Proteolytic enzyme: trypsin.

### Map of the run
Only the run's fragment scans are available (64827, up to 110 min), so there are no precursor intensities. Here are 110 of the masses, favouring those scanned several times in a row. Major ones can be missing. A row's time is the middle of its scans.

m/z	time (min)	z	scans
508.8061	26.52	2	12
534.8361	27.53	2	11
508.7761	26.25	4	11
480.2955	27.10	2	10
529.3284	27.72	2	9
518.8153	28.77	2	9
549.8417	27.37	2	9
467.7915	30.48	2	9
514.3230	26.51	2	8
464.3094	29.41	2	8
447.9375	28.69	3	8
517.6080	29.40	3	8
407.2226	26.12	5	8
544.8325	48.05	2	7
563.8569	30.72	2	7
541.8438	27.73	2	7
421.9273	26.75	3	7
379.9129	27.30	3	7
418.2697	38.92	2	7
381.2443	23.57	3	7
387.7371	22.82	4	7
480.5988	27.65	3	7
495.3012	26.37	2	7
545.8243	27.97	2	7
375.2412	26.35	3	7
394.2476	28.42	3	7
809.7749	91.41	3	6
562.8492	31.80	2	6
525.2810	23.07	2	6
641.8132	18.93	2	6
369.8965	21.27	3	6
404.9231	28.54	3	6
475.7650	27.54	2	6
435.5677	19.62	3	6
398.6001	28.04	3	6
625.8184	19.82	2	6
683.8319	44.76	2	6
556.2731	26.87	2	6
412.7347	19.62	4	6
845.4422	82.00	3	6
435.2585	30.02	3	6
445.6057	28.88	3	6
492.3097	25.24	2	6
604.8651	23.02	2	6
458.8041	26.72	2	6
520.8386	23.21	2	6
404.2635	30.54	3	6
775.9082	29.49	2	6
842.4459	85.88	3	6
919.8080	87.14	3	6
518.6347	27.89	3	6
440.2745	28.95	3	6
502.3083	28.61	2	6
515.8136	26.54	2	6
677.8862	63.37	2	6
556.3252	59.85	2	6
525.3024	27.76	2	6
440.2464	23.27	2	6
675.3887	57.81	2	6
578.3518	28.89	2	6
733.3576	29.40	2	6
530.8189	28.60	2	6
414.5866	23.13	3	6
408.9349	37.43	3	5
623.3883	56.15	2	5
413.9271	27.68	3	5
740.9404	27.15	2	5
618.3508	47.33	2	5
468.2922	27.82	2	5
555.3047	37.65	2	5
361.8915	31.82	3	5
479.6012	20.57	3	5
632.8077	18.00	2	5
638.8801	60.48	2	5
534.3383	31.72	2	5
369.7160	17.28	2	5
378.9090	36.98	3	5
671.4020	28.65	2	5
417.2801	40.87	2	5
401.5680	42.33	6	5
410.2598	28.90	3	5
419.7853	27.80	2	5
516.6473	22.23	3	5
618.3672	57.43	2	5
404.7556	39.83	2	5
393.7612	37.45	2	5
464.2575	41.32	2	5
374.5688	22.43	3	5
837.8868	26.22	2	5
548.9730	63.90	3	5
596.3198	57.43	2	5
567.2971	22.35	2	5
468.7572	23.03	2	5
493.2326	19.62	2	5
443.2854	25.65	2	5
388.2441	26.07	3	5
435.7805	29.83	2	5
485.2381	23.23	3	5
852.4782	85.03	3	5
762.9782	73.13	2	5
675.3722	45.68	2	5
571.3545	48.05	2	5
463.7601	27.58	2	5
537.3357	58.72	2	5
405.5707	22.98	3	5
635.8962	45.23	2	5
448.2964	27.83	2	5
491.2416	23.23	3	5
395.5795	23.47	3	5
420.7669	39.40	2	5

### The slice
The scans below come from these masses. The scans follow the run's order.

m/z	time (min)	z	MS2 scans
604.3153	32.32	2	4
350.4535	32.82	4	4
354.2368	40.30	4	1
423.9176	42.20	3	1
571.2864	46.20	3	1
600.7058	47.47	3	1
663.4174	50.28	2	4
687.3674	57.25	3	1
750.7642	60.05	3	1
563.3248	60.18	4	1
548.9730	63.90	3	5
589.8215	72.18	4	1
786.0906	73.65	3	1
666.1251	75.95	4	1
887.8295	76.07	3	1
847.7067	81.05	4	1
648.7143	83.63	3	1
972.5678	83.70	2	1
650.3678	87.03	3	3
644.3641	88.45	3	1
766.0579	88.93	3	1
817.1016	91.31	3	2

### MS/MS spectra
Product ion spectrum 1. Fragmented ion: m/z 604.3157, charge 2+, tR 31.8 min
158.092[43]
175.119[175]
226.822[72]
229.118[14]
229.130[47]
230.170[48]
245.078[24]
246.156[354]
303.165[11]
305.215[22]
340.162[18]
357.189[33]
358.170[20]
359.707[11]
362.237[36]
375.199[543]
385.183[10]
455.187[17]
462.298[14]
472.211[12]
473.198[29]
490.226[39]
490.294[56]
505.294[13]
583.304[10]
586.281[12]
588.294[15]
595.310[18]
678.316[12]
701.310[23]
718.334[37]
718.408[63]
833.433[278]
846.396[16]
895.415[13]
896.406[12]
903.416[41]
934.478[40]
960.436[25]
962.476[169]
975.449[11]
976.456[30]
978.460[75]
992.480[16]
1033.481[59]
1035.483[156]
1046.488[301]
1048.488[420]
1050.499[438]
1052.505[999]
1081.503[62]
Fragment ions:
y1	175.119
y2	246.156
y3	375.199
y4	490.226
y6	718.334
y7	846.396
b1	362.237
b2	490.294
b4	718.408
b5	833.433
b6	962.476
y1-NH3	158.092
y2-NH3	229.130
y3-H2O	357.189
y3-NH3	358.170
y4-H2O	472.211
y4-NH3	473.198
y5-NH3	586.281
y6-NH3	701.310
b3-NH3	588.294
a2	462.298
a6	934.478
prec-H2O²⁺	595.310
internal DL	229.118
internal DE	245.078
whole tag	305.215
Hits: {"[TMTpro]-GQDLDEAR": "99%"}

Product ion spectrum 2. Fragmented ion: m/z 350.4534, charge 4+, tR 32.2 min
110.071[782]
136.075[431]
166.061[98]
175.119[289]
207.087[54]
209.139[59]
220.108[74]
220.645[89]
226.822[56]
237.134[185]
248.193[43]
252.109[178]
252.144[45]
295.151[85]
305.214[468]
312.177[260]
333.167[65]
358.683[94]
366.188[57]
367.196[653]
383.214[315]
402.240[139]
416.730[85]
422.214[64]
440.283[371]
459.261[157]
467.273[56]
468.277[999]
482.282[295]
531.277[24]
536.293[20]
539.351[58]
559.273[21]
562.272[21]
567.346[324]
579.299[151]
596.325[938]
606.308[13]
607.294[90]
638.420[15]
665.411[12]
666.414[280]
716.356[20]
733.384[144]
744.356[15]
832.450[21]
Fragment ions:
y1	175.119
y2	312.177
y3	383.214
y4	482.282
y5	596.325
y6	733.384
y6²⁺	367.196
y7	832.450
y7²⁺	416.730
b1	468.277
b2	567.346
b3	666.414
b4²⁺	402.240
b5²⁺	459.261
y2-NH3	295.151
y3-NH3	366.188
y5-NH3	579.299
y6-NH3	716.356
y6-NH3²⁺	358.683
a1	440.283
a2	539.351
a3	638.420
internal VH-CO	209.139
internal VH	237.134
internal HN	252.109
internal HNVA	422.214
imm(H)	110.071
imm(Y)	136.075
whole tag	305.214
Hits: {"[TMTpro]-YVVHNVAHR": "99%"}

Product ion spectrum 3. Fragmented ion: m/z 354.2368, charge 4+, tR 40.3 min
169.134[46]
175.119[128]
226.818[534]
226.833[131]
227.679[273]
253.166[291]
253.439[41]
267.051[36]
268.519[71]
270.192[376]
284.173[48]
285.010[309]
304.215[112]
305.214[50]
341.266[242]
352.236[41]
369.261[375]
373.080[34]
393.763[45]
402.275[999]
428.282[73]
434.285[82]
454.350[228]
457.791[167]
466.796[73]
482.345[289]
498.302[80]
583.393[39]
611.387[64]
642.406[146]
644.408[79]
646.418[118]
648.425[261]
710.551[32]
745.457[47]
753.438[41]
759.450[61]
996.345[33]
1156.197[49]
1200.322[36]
Fragment ions:
y1	175.119
y2²⁺	304.215
y4²⁺	402.275
y4³⁺	268.519
y5²⁺	466.796
y8³⁺	434.285
b2	270.192
b3	369.261
b4	482.345
b5	611.387
y4-NH3²⁺	393.763
y5-H2O²⁺	457.791
y8-NH3²⁺	642.406
b2-NH3	253.166
b3-NH3	352.236
a3	341.266
a4	454.350
a5	583.393
internal RVIE	498.302
whole tag	305.214
Hits: {"IRVIEPVK[TMTpro]R": "99%"}

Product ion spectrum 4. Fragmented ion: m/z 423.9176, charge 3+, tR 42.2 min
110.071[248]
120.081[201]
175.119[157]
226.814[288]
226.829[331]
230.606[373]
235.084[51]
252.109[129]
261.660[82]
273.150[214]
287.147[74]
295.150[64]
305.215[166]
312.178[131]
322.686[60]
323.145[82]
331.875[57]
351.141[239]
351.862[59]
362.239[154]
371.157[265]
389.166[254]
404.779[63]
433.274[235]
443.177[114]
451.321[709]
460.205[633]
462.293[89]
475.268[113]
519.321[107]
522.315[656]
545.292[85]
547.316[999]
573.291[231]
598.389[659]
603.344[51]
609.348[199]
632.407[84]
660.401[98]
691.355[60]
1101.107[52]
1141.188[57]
Fragment ions:
y1	451.321
y2	598.389
b2	252.109
b3	389.166
b4	460.205
b4²⁺	230.606
b5	573.291
b5²⁺	287.147
b2-NH3	235.084
b3-H2O	371.157
b4-NH3	443.177
a5	545.292
internal NHA	323.145
imm(H)	110.071
imm(F)	120.081
whole tag	305.215
Hits: {"HNHALVFK[TMTpro]": "99%"}

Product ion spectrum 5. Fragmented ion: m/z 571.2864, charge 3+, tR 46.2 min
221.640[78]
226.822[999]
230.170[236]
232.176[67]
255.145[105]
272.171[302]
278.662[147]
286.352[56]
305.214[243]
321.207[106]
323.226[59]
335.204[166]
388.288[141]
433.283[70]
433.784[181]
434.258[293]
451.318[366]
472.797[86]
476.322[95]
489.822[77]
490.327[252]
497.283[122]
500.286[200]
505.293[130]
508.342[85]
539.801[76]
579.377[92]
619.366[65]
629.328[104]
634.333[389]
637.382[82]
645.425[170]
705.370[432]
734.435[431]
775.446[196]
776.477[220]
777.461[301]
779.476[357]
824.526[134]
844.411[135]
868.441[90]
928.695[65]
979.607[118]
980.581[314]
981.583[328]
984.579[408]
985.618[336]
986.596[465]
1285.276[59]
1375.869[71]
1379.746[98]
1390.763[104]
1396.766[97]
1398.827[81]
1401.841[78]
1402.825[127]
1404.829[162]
Fragment ions:
y2	272.171
y4	500.286
y5	629.328
y7	844.411
b1	434.258
b2	505.293
b3	634.333
b4	705.370
b5	868.441
y2-NH3	255.145
whole tag	305.214
Hits: {"[TMTpro]-EAEAYTNEVQ[Deamidated]PR": "98%"}

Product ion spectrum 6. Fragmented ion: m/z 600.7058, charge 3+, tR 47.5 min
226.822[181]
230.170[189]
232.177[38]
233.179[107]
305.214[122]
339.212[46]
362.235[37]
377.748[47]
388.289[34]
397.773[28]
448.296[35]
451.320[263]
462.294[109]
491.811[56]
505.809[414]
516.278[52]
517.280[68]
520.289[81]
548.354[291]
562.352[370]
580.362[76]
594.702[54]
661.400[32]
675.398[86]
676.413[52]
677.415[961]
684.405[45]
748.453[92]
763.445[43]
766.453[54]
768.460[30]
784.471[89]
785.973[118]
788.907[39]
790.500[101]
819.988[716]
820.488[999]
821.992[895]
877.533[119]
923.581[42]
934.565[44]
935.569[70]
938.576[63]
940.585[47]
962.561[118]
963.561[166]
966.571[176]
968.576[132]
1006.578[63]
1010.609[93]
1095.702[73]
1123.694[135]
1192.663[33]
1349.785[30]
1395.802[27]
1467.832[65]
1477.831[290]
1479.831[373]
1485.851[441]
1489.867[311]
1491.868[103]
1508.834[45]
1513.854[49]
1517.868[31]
Fragment ions:
y1	451.320
y2	580.362
y3	677.415
y3²⁺	339.212
y4	790.500
y5	877.533
y6	1006.578
b1	362.235
b2²⁺	397.773
b3	923.581
b3²⁺	462.294
b4	1010.609
b4²⁺	505.809
b5	1123.694
b5²⁺	562.352
b7	1349.785
b7²⁺	675.398
a5	1095.702
prec-H2O³⁺	594.702
whole tag	305.214
Hits: {"[TMTpro]-GK[TMTpro]ESLPEK[TMTpro]": "99%"}

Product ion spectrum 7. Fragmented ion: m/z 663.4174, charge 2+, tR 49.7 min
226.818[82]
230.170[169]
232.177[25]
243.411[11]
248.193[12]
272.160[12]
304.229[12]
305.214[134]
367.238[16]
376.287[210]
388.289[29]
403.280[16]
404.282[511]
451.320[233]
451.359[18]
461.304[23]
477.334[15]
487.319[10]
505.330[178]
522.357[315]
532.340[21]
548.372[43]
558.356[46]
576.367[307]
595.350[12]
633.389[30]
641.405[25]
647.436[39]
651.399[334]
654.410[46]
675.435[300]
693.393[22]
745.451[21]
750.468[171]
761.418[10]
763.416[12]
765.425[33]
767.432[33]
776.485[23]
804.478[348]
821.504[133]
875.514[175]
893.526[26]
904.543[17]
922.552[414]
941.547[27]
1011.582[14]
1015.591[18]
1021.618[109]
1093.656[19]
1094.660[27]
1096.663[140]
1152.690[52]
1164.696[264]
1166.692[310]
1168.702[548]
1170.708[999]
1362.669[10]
Fragment ions:
y1	451.320
y2	522.357
y3	651.399
y4	750.468
y5	821.504
y6	922.552
b1	404.282
b2	505.330
b3	576.367
b4	675.435
b5	804.478
b6	875.514
y3-H2O	633.389
y6-H2O	904.543
b2-H2O	487.319
b3-H2O	558.356
a1	376.287
a2	477.334
a3	548.372
a5	776.485
prec-H2O²⁺	654.410
internal TAV	272.160
whole tag	305.214
Hits: {"[TMTpro]-VTAVEAK[TMTpro]": "99%"}

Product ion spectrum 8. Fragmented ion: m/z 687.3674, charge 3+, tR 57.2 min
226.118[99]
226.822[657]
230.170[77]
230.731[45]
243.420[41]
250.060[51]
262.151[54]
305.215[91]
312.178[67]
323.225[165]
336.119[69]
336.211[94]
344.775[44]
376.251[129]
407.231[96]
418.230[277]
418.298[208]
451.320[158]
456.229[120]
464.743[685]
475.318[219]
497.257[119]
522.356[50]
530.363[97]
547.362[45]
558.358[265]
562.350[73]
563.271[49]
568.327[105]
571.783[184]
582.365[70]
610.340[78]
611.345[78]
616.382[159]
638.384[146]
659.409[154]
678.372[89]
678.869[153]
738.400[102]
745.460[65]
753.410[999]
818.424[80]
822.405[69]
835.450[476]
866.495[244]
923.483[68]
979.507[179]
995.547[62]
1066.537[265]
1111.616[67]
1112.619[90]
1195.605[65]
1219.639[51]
Fragment ions:
y2	312.178
y4	497.257
y5	610.340
y6	738.400
y7	835.450
y7²⁺	418.230
y9	979.507
y10	1066.537
b1	418.298
b2	475.318
b3	638.384
b4	753.410
b5	866.495
y7-NH3	818.424
internal PQ	226.118
internal GYD	336.119
whole tag	305.215
Hits: {"[TMTpro]-LGYDLQSGSPQLNAHR": "99%"}

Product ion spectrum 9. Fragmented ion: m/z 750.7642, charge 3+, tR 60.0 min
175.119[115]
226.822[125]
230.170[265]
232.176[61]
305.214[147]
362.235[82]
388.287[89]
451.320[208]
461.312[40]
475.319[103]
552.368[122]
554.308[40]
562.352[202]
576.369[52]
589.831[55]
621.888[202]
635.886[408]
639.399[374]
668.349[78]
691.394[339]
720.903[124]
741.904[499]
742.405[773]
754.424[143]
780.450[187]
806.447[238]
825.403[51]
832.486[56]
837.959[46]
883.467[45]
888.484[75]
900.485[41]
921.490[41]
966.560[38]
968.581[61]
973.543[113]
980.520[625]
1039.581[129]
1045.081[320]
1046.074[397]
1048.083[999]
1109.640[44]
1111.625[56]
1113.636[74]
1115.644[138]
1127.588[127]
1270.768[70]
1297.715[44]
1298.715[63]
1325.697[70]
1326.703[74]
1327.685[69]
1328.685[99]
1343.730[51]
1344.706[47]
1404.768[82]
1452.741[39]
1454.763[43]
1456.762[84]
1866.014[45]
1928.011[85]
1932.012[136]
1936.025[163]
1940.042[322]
Fragment ions:
y1	451.320
y2	552.368
y3	639.399
y4	754.424
y5	883.467
y6	980.520
y7	1127.588
y8²⁺	780.450
y9²⁺	837.959
y10²⁺	888.484
b1	362.235
b2	475.319
b3	576.369
b4	691.394
b5²⁺	562.352
b6	1270.768
b6²⁺	635.886
b9²⁺	806.447
b11²⁺	900.485
whole tag	305.214
Hits: {"[TMTpro]-GLTDK[TMTpro]FPEDSTK[TMTpro]": "99%"}

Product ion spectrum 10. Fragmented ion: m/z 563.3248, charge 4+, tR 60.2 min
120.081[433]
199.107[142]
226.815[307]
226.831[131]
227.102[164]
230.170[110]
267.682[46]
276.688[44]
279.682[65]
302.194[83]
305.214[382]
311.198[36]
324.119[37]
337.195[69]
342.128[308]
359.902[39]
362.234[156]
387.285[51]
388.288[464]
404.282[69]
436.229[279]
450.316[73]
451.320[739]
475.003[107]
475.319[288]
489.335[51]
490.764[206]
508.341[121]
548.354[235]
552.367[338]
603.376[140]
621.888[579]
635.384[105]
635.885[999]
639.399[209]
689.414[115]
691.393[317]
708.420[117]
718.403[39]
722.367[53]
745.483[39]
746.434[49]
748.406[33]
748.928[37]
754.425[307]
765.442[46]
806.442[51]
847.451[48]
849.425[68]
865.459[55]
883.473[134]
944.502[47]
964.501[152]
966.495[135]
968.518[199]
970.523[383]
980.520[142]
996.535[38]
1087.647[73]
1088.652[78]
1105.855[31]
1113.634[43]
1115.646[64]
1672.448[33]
The same neutral mass as scan 9, at another charge and at about the same time. Shared peaks include that scan's b6²⁺, b9²⁺, y1, y2, y3, y4, y5 and y6.
Fragment ions:
y1	451.320
y2	552.367
y2²⁺	276.688
y3	639.399
y4	754.425
y5	883.473
y6	980.520
y6²⁺	490.764
b1	362.234
b2	475.319
b4	691.393
b6²⁺	635.885
b8²⁺	748.928
b9²⁺	806.442
y2-H2O²⁺	267.682
y3-H2O²⁺	311.198
y5-H2O	865.459
internal PE-CO	199.107
internal PE	227.102
internal PED-H2O	324.119
internal PED	342.128
imm(F)	120.081
whole tag	305.214
Hits: {"[TMTpro]-GLTDK[TMTpro]FPEDSTK[TMTpro]": "99%"}

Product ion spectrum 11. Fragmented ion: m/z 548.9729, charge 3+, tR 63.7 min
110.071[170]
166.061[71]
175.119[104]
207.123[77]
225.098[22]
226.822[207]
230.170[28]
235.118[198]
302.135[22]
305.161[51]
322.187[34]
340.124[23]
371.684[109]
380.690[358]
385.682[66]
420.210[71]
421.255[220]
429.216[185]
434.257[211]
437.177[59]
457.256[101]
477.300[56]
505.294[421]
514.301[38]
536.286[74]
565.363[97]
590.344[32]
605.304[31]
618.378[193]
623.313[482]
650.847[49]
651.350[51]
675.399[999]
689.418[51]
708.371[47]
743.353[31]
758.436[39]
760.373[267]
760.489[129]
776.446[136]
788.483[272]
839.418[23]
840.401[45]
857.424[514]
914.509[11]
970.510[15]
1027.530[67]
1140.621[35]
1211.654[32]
Fragment ions:
y1	175.119
y2	322.187
y3	421.255
y4	536.286
y5	623.313
y6	760.373
y6²⁺	380.690
y7	857.424
y7²⁺	429.216
y8	970.510
y9	1027.530
y10	1140.621
y11	1211.654
b1	434.257
b2	505.294
b3	618.378
b4	675.399
b5	788.483
y2-NH3	305.161
y5-H2O	605.304
y6-NH3	743.353
y6-H2O²⁺	371.684
y7-H2O	839.418
y7-NH3	840.401
y7-H2O²⁺	420.210
a2	477.300
a5	760.489
internal PH-CO	207.123
internal HS	225.098
internal PH	235.118
internal SDV	302.135
internal HSD	340.124
internal PHSD	437.177
imm(H)	110.071
Hits: {"[TMTpro]-EALGLPHSDVFR": "99%"}

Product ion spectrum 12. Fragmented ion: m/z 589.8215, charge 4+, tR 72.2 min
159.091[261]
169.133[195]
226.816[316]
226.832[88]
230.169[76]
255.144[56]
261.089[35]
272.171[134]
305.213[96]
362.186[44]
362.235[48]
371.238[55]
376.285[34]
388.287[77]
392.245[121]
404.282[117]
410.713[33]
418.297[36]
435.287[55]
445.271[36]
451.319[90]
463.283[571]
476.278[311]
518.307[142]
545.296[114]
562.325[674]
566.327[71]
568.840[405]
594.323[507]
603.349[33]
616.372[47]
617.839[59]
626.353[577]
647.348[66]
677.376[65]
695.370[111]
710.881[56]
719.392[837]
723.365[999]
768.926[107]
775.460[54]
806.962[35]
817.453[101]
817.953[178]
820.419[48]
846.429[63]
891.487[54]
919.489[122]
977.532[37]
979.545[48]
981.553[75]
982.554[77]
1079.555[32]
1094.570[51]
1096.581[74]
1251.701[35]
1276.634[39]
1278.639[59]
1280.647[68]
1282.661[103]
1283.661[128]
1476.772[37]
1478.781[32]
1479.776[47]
Fragment ions:
y2	272.171
y3	371.238
y4	518.307
y5	647.348
y7²⁺	568.840
y8	1251.701
y8²⁺	626.353
y9²⁺	719.392
y10²⁺	768.926
y11²⁺	817.453
b1	392.245
b2	463.283
b3	594.323
b4	723.365
b5	820.419
b6	919.489
y2-NH3	255.144
y8-NH3²⁺	617.839
y9-NH3²⁺	710.881
b2-H2O	445.271
a2	435.287
a3	566.327
a4	695.370
a6	891.487
internal ME	261.089
imm(W)	159.091
whole tag	305.213
y11²⁺ M+1	817.953
Hits: {"[TMTpro]-SAMEPVWN[Deamidated]GK[TMTpro]EFVPR": "99%"}

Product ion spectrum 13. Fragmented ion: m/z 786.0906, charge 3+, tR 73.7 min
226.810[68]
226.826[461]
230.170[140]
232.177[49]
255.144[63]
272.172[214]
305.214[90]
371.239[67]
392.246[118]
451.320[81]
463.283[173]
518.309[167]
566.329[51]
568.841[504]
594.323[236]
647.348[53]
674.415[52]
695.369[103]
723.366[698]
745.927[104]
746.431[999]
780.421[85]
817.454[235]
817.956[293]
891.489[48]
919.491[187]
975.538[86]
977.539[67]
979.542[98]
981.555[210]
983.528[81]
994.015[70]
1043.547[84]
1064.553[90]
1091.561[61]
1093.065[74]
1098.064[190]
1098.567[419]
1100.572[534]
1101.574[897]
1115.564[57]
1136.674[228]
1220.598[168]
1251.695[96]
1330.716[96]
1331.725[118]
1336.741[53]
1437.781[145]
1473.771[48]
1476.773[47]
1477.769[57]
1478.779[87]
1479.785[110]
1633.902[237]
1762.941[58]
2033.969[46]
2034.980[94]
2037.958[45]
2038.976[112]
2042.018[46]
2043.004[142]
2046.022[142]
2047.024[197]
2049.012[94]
The same neutral mass as scan 12, at another charge. The peaks in common include scan 12's b6, y2, y3, y4, y5, y7²⁺, y8 and y11²⁺.
Fragment ions:
y2	272.172
y3	371.239
y4	518.309
y5	647.348
y7	1136.674
y7²⁺	568.841
y8	1251.695
y9	1437.781
y11	1633.902
y11²⁺	817.454
y12	1762.941
b1	392.246
b2	463.283
b3	594.323
b4	723.366
b6	919.491
b8	1220.598
y2-NH3	255.144
a3	566.329
a4	695.369
a6	891.489
prec-NH3³⁺	780.421
whole tag	305.214
y11²⁺ M+1	817.956
Hits: {"[TMTpro]-SAMEPVWN[Deamidated]GK[TMTpro]EFVPR": "99%"}

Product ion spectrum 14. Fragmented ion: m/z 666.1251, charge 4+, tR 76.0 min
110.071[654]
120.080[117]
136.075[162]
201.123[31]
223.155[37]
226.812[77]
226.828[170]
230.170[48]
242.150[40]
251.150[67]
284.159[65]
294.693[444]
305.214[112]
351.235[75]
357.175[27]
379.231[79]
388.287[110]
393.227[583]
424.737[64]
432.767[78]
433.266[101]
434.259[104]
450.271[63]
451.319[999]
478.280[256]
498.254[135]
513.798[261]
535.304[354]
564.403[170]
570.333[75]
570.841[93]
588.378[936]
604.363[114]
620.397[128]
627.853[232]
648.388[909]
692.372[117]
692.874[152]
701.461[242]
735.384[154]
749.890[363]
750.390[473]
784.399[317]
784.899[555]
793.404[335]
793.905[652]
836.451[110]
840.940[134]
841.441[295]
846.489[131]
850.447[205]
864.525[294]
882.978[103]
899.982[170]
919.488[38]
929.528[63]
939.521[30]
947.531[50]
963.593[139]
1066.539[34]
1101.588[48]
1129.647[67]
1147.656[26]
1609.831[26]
Fragment ions:
y1	451.319
y2	588.378
y2²⁺	294.693
y3	701.461
y3²⁺	351.235
y4	864.525
y4²⁺	432.767
y5	963.593
b1	434.259
b2	535.304
b3	648.388
b4²⁺	393.227
b6²⁺	478.280
b7²⁺	513.798
b9²⁺	627.853
b10²⁺	692.372
b11²⁺	749.890
b12²⁺	793.404
b12-H2O²⁺	784.399
b13-H2O²⁺	840.940
a3	620.397
internal SI	201.123
internal IH-CO	223.155
internal LGA	242.150
internal IH	251.150
internal GALD	357.175
imm(H)	110.071
imm(Y)	136.075
whole tag	305.214
b10²⁺ M+1	692.874
b11²⁺ M+1	750.390
b12-H2O²⁺ M+1	784.899
Hits: {"[TMTpro]-ETIHLGALDEDSIVYIHK[TMTpro]": "99%"}

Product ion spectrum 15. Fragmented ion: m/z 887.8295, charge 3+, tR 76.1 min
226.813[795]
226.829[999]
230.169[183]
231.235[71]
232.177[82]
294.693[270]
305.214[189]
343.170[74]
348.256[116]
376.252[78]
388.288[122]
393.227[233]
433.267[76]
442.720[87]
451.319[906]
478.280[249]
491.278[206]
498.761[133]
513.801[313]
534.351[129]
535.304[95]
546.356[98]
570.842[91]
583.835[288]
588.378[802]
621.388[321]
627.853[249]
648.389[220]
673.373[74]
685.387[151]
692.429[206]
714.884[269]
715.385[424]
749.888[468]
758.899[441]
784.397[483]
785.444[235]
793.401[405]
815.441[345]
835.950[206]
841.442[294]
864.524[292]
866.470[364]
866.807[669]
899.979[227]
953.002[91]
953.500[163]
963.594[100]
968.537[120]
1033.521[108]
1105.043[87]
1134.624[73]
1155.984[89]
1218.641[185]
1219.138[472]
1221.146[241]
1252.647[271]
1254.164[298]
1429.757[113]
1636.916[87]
Same neutral mass as scan 14, at another charge and at about the same time. The peaks in common include scan 14's b9²⁺, b11²⁺, b12²⁺, y1, y2, y2²⁺, y4 and y5.
Fragment ions:
y1	451.319
y2	588.378
y2²⁺	294.693
y4	864.524
y5	963.594
b2	535.304
b3	648.389
b4	785.444
b4²⁺	393.227
b6²⁺	478.280
b7²⁺	513.801
b9²⁺	627.853
b11²⁺	749.888
b12²⁺	793.401
b12-H2O²⁺	784.397
whole tag	305.214
Hits: {"[TMTpro]-ETIHLGALDEDSIVYIHK[TMTpro]": "99%"}

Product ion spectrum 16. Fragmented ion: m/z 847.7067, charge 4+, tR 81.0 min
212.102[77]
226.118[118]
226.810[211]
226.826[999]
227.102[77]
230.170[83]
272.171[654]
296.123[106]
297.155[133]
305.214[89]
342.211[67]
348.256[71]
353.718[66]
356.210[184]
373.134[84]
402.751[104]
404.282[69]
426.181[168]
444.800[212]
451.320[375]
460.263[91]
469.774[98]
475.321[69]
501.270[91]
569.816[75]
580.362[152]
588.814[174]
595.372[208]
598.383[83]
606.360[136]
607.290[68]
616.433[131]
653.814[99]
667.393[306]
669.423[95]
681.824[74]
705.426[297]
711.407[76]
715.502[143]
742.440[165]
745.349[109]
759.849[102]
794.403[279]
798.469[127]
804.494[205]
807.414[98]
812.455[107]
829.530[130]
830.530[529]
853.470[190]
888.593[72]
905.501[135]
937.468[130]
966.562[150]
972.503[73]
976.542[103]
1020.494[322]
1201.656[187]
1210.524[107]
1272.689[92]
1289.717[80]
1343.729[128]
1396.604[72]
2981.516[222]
Fragment ions:
y2	272.171
y8	1272.689
y11²⁺	807.414
b2	475.321
b3	606.360
b4	705.426
b5	804.494
b9	1289.717
y5-H2O	607.290
whole tag	305.214
Hits: {"[TMTpro]-IGMVVDQELLITGTPDETK[TMTpro]NHTDPR": "90%"}

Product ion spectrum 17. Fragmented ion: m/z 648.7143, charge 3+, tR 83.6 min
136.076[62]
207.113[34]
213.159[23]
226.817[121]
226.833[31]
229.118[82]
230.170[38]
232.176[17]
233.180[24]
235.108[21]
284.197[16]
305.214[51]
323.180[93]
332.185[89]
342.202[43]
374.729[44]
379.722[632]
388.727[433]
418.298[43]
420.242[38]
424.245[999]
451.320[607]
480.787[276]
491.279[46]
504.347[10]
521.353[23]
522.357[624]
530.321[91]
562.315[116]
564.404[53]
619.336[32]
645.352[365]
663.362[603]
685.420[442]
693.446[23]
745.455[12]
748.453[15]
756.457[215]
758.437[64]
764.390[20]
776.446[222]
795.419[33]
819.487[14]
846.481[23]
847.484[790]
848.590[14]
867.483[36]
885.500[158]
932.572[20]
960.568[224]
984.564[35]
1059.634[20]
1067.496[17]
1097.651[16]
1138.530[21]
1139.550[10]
Fragment ions:
y1	451.320
y2	522.357
y3	685.420
y4	756.457
y5	885.500
y6	984.564
y7	1097.651
b1	420.242
b2	491.279
b3	562.315
b4	663.362
b5	776.446
b6	847.484
b7	960.568
b8	1059.634
y2-H2O	504.347
y5-H2O	867.483
b4-H2O	645.352
b5-H2O	758.437
a5	748.453
a6	819.487
a7	932.572
internal AY-CO	207.113
internal LV	213.159
internal VE	229.118
internal AY	235.108
internal ALV	284.197
internal LVE	342.202
imm(Y)	136.076
whole tag	305.214
Hits: {"[TMTpro]-DAATIALVEAYAK[TMTpro]": "99%"}

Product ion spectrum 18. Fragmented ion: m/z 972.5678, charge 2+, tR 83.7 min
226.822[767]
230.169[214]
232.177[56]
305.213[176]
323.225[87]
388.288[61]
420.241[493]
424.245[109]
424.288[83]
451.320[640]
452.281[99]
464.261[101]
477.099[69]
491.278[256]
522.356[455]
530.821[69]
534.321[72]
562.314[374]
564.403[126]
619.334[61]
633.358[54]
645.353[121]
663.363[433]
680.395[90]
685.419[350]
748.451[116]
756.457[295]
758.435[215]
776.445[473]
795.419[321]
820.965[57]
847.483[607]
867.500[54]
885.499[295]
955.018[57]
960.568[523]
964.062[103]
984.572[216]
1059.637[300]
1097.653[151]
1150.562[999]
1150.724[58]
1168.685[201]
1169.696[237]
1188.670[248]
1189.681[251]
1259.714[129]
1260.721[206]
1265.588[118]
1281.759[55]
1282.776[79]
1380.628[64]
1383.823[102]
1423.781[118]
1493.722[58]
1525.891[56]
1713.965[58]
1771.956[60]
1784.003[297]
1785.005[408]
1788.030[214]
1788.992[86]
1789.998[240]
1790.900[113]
The same neutral mass as scan 17, in a different charge state and at about the same time. Recurring here: that scan's b8, y1, y2, y3, y4, y5, y6 and y7.
Fragment ions:
y1	451.320
y2	522.356
y3	685.419
y4	756.457
y5	885.499
y6	984.572
y7	1097.653
y8	1168.685
b1	420.241
b2	491.278
b3	562.314
b4	663.363
b5	776.445
b6	847.483
b7	960.568
b8	1059.637
b9	1188.670
b10	1259.714
b4-H2O	645.353
b5-H2O	758.435
a3	534.321
a5	748.451
prec-NH3²⁺	964.062
whole tag	305.213
y8 M+1	1169.696
b9 M+1	1189.681
Hits: {"[TMTpro]-DAATIALVEAYAK[TMTpro]": "99%"}

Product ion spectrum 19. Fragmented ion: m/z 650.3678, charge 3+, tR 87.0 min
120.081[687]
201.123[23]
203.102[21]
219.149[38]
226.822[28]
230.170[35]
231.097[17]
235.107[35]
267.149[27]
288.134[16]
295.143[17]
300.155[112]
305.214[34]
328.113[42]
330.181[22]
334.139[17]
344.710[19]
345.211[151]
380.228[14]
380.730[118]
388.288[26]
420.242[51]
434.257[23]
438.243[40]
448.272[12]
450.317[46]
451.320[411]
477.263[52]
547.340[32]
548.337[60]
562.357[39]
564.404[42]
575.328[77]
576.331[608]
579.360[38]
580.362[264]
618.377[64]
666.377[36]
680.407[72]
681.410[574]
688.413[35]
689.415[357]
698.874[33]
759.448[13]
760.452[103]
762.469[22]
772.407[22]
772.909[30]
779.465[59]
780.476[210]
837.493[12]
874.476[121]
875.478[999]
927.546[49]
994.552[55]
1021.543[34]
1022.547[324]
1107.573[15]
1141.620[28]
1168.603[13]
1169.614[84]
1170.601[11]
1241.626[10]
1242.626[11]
Fragment ions:
y1	451.320
y2	580.362
y3	681.410
y4	780.476
y5	927.546
b1	420.242
b2	477.263
b3	576.331
b4	689.415
b5	760.452
b6	875.478
b7	1022.547
b8	1169.614
y2-H2O	562.357
y4-H2O	762.469
a3	548.337
a7	994.552
a8	1141.620
internal VT	201.123
internal TE-CO	203.102
internal TE	231.097
internal FF-CO	267.149
internal FF	295.143
internal IAD	300.155
internal ADF	334.139
imm(F)	120.081
whole tag	305.214
Hits: {"[TMTpro]-DGVIADFFVTEK[TMTpro]": "99%"}

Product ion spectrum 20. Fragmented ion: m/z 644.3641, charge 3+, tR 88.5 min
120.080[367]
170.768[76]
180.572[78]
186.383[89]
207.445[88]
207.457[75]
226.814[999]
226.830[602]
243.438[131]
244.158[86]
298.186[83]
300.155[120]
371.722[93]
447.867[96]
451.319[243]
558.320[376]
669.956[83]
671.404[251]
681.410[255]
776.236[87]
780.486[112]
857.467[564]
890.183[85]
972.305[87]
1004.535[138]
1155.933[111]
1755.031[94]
Against scan 19, this peptide measures about 18.01 Da lighter. The peaks in common include scan 19's y1 and y3. Moved by the same mass: that scan's b3 to 558.320, b4 to 671.404, b6 to 857.467, b7 to 1004.535.
Fragment ions:
y1	451.319
y3	681.410
b3	558.320
b4	671.404
b6	857.467
b7	1004.535
internal IAD	300.155
imm(F)	120.080
Hits: {"[TMTpro]-D[Dehydrated]GVIADFFVTEK[TMTpro]": "85%"}

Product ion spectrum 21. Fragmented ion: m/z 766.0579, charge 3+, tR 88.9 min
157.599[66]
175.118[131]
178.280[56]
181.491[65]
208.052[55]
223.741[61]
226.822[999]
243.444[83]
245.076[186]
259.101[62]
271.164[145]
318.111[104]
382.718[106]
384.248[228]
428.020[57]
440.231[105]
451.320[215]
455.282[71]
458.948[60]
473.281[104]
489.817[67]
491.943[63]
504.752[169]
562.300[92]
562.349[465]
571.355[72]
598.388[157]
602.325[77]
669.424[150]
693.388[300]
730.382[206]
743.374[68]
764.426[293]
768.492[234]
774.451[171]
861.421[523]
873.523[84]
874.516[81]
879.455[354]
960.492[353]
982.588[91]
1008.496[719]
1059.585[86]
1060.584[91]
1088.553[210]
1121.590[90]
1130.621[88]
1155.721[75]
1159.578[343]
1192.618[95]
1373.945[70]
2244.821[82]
Fragment ions:
y1	175.118
y4	473.281
y5	602.325
y6	730.382
b3	562.349
b4	693.388
b5	764.426
b6	879.455
b7	1008.496
b9	1192.618
internal MAD	318.111
Hits: {"[TMTpro]-TGVMADEIAQVM[Oxidation]QENLAR": "99%"}

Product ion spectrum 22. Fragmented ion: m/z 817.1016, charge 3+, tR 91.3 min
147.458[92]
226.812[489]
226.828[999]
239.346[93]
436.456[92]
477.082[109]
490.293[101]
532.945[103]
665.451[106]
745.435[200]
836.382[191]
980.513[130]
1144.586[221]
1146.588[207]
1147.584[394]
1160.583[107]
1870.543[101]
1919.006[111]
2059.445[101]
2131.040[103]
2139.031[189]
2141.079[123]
Fragment ions: nothing assigned
Hits: not identified

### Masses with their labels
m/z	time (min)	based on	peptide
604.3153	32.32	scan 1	[TMTpro]-GQDLDEAR
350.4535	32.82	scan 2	[TMTpro]-YVVHNVAHR
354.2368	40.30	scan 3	IRVIEPVK[TMTpro]R
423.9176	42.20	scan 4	HNHALVFK[TMTpro]
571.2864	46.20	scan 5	[TMTpro]-EAEAYTNEVQ[Deamidated]PR
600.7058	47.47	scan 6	[TMTpro]-GK[TMTpro]ESLPEK[TMTpro]
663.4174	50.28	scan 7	[TMTpro]-VTAVEAK[TMTpro]
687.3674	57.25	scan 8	[TMTpro]-LGYDLQSGSPQLNAHR
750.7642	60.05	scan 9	[TMTpro]-GLTDK[TMTpro]FPEDSTK[TMTpro]
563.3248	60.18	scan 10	[TMTpro]-GLTDK[TMTpro]FPEDSTK[TMTpro]
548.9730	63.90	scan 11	[TMTpro]-EALGLPHSDVFR
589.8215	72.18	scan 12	[TMTpro]-SAMEPVWN[Deamidated]GK[TMTpro]EFVPR
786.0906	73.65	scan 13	[TMTpro]-SAMEPVWN[Deamidated]GK[TMTpro]EFVPR
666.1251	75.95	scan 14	[TMTpro]-ETIHLGALDEDSIVYIHK[TMTpro]
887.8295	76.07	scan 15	[TMTpro]-ETIHLGALDEDSIVYIHK[TMTpro]
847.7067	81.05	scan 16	[TMTpro]-IGMVVDQELLITGTPDETK[TMTpro]NHTDPR
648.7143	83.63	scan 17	[TMTpro]-DAATIALVEAYAK[TMTpro]
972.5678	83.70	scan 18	[TMTpro]-DAATIALVEAYAK[TMTpro]
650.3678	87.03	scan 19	[TMTpro]-DGVIADFFVTEK[TMTpro]
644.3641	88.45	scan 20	[TMTpro]-D[Dehydrated]GVIADFFVTEK[TMTpro]
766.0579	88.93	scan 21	[TMTpro]-TGVMADEIAQVM[Oxidation]QENLAR
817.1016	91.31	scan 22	no label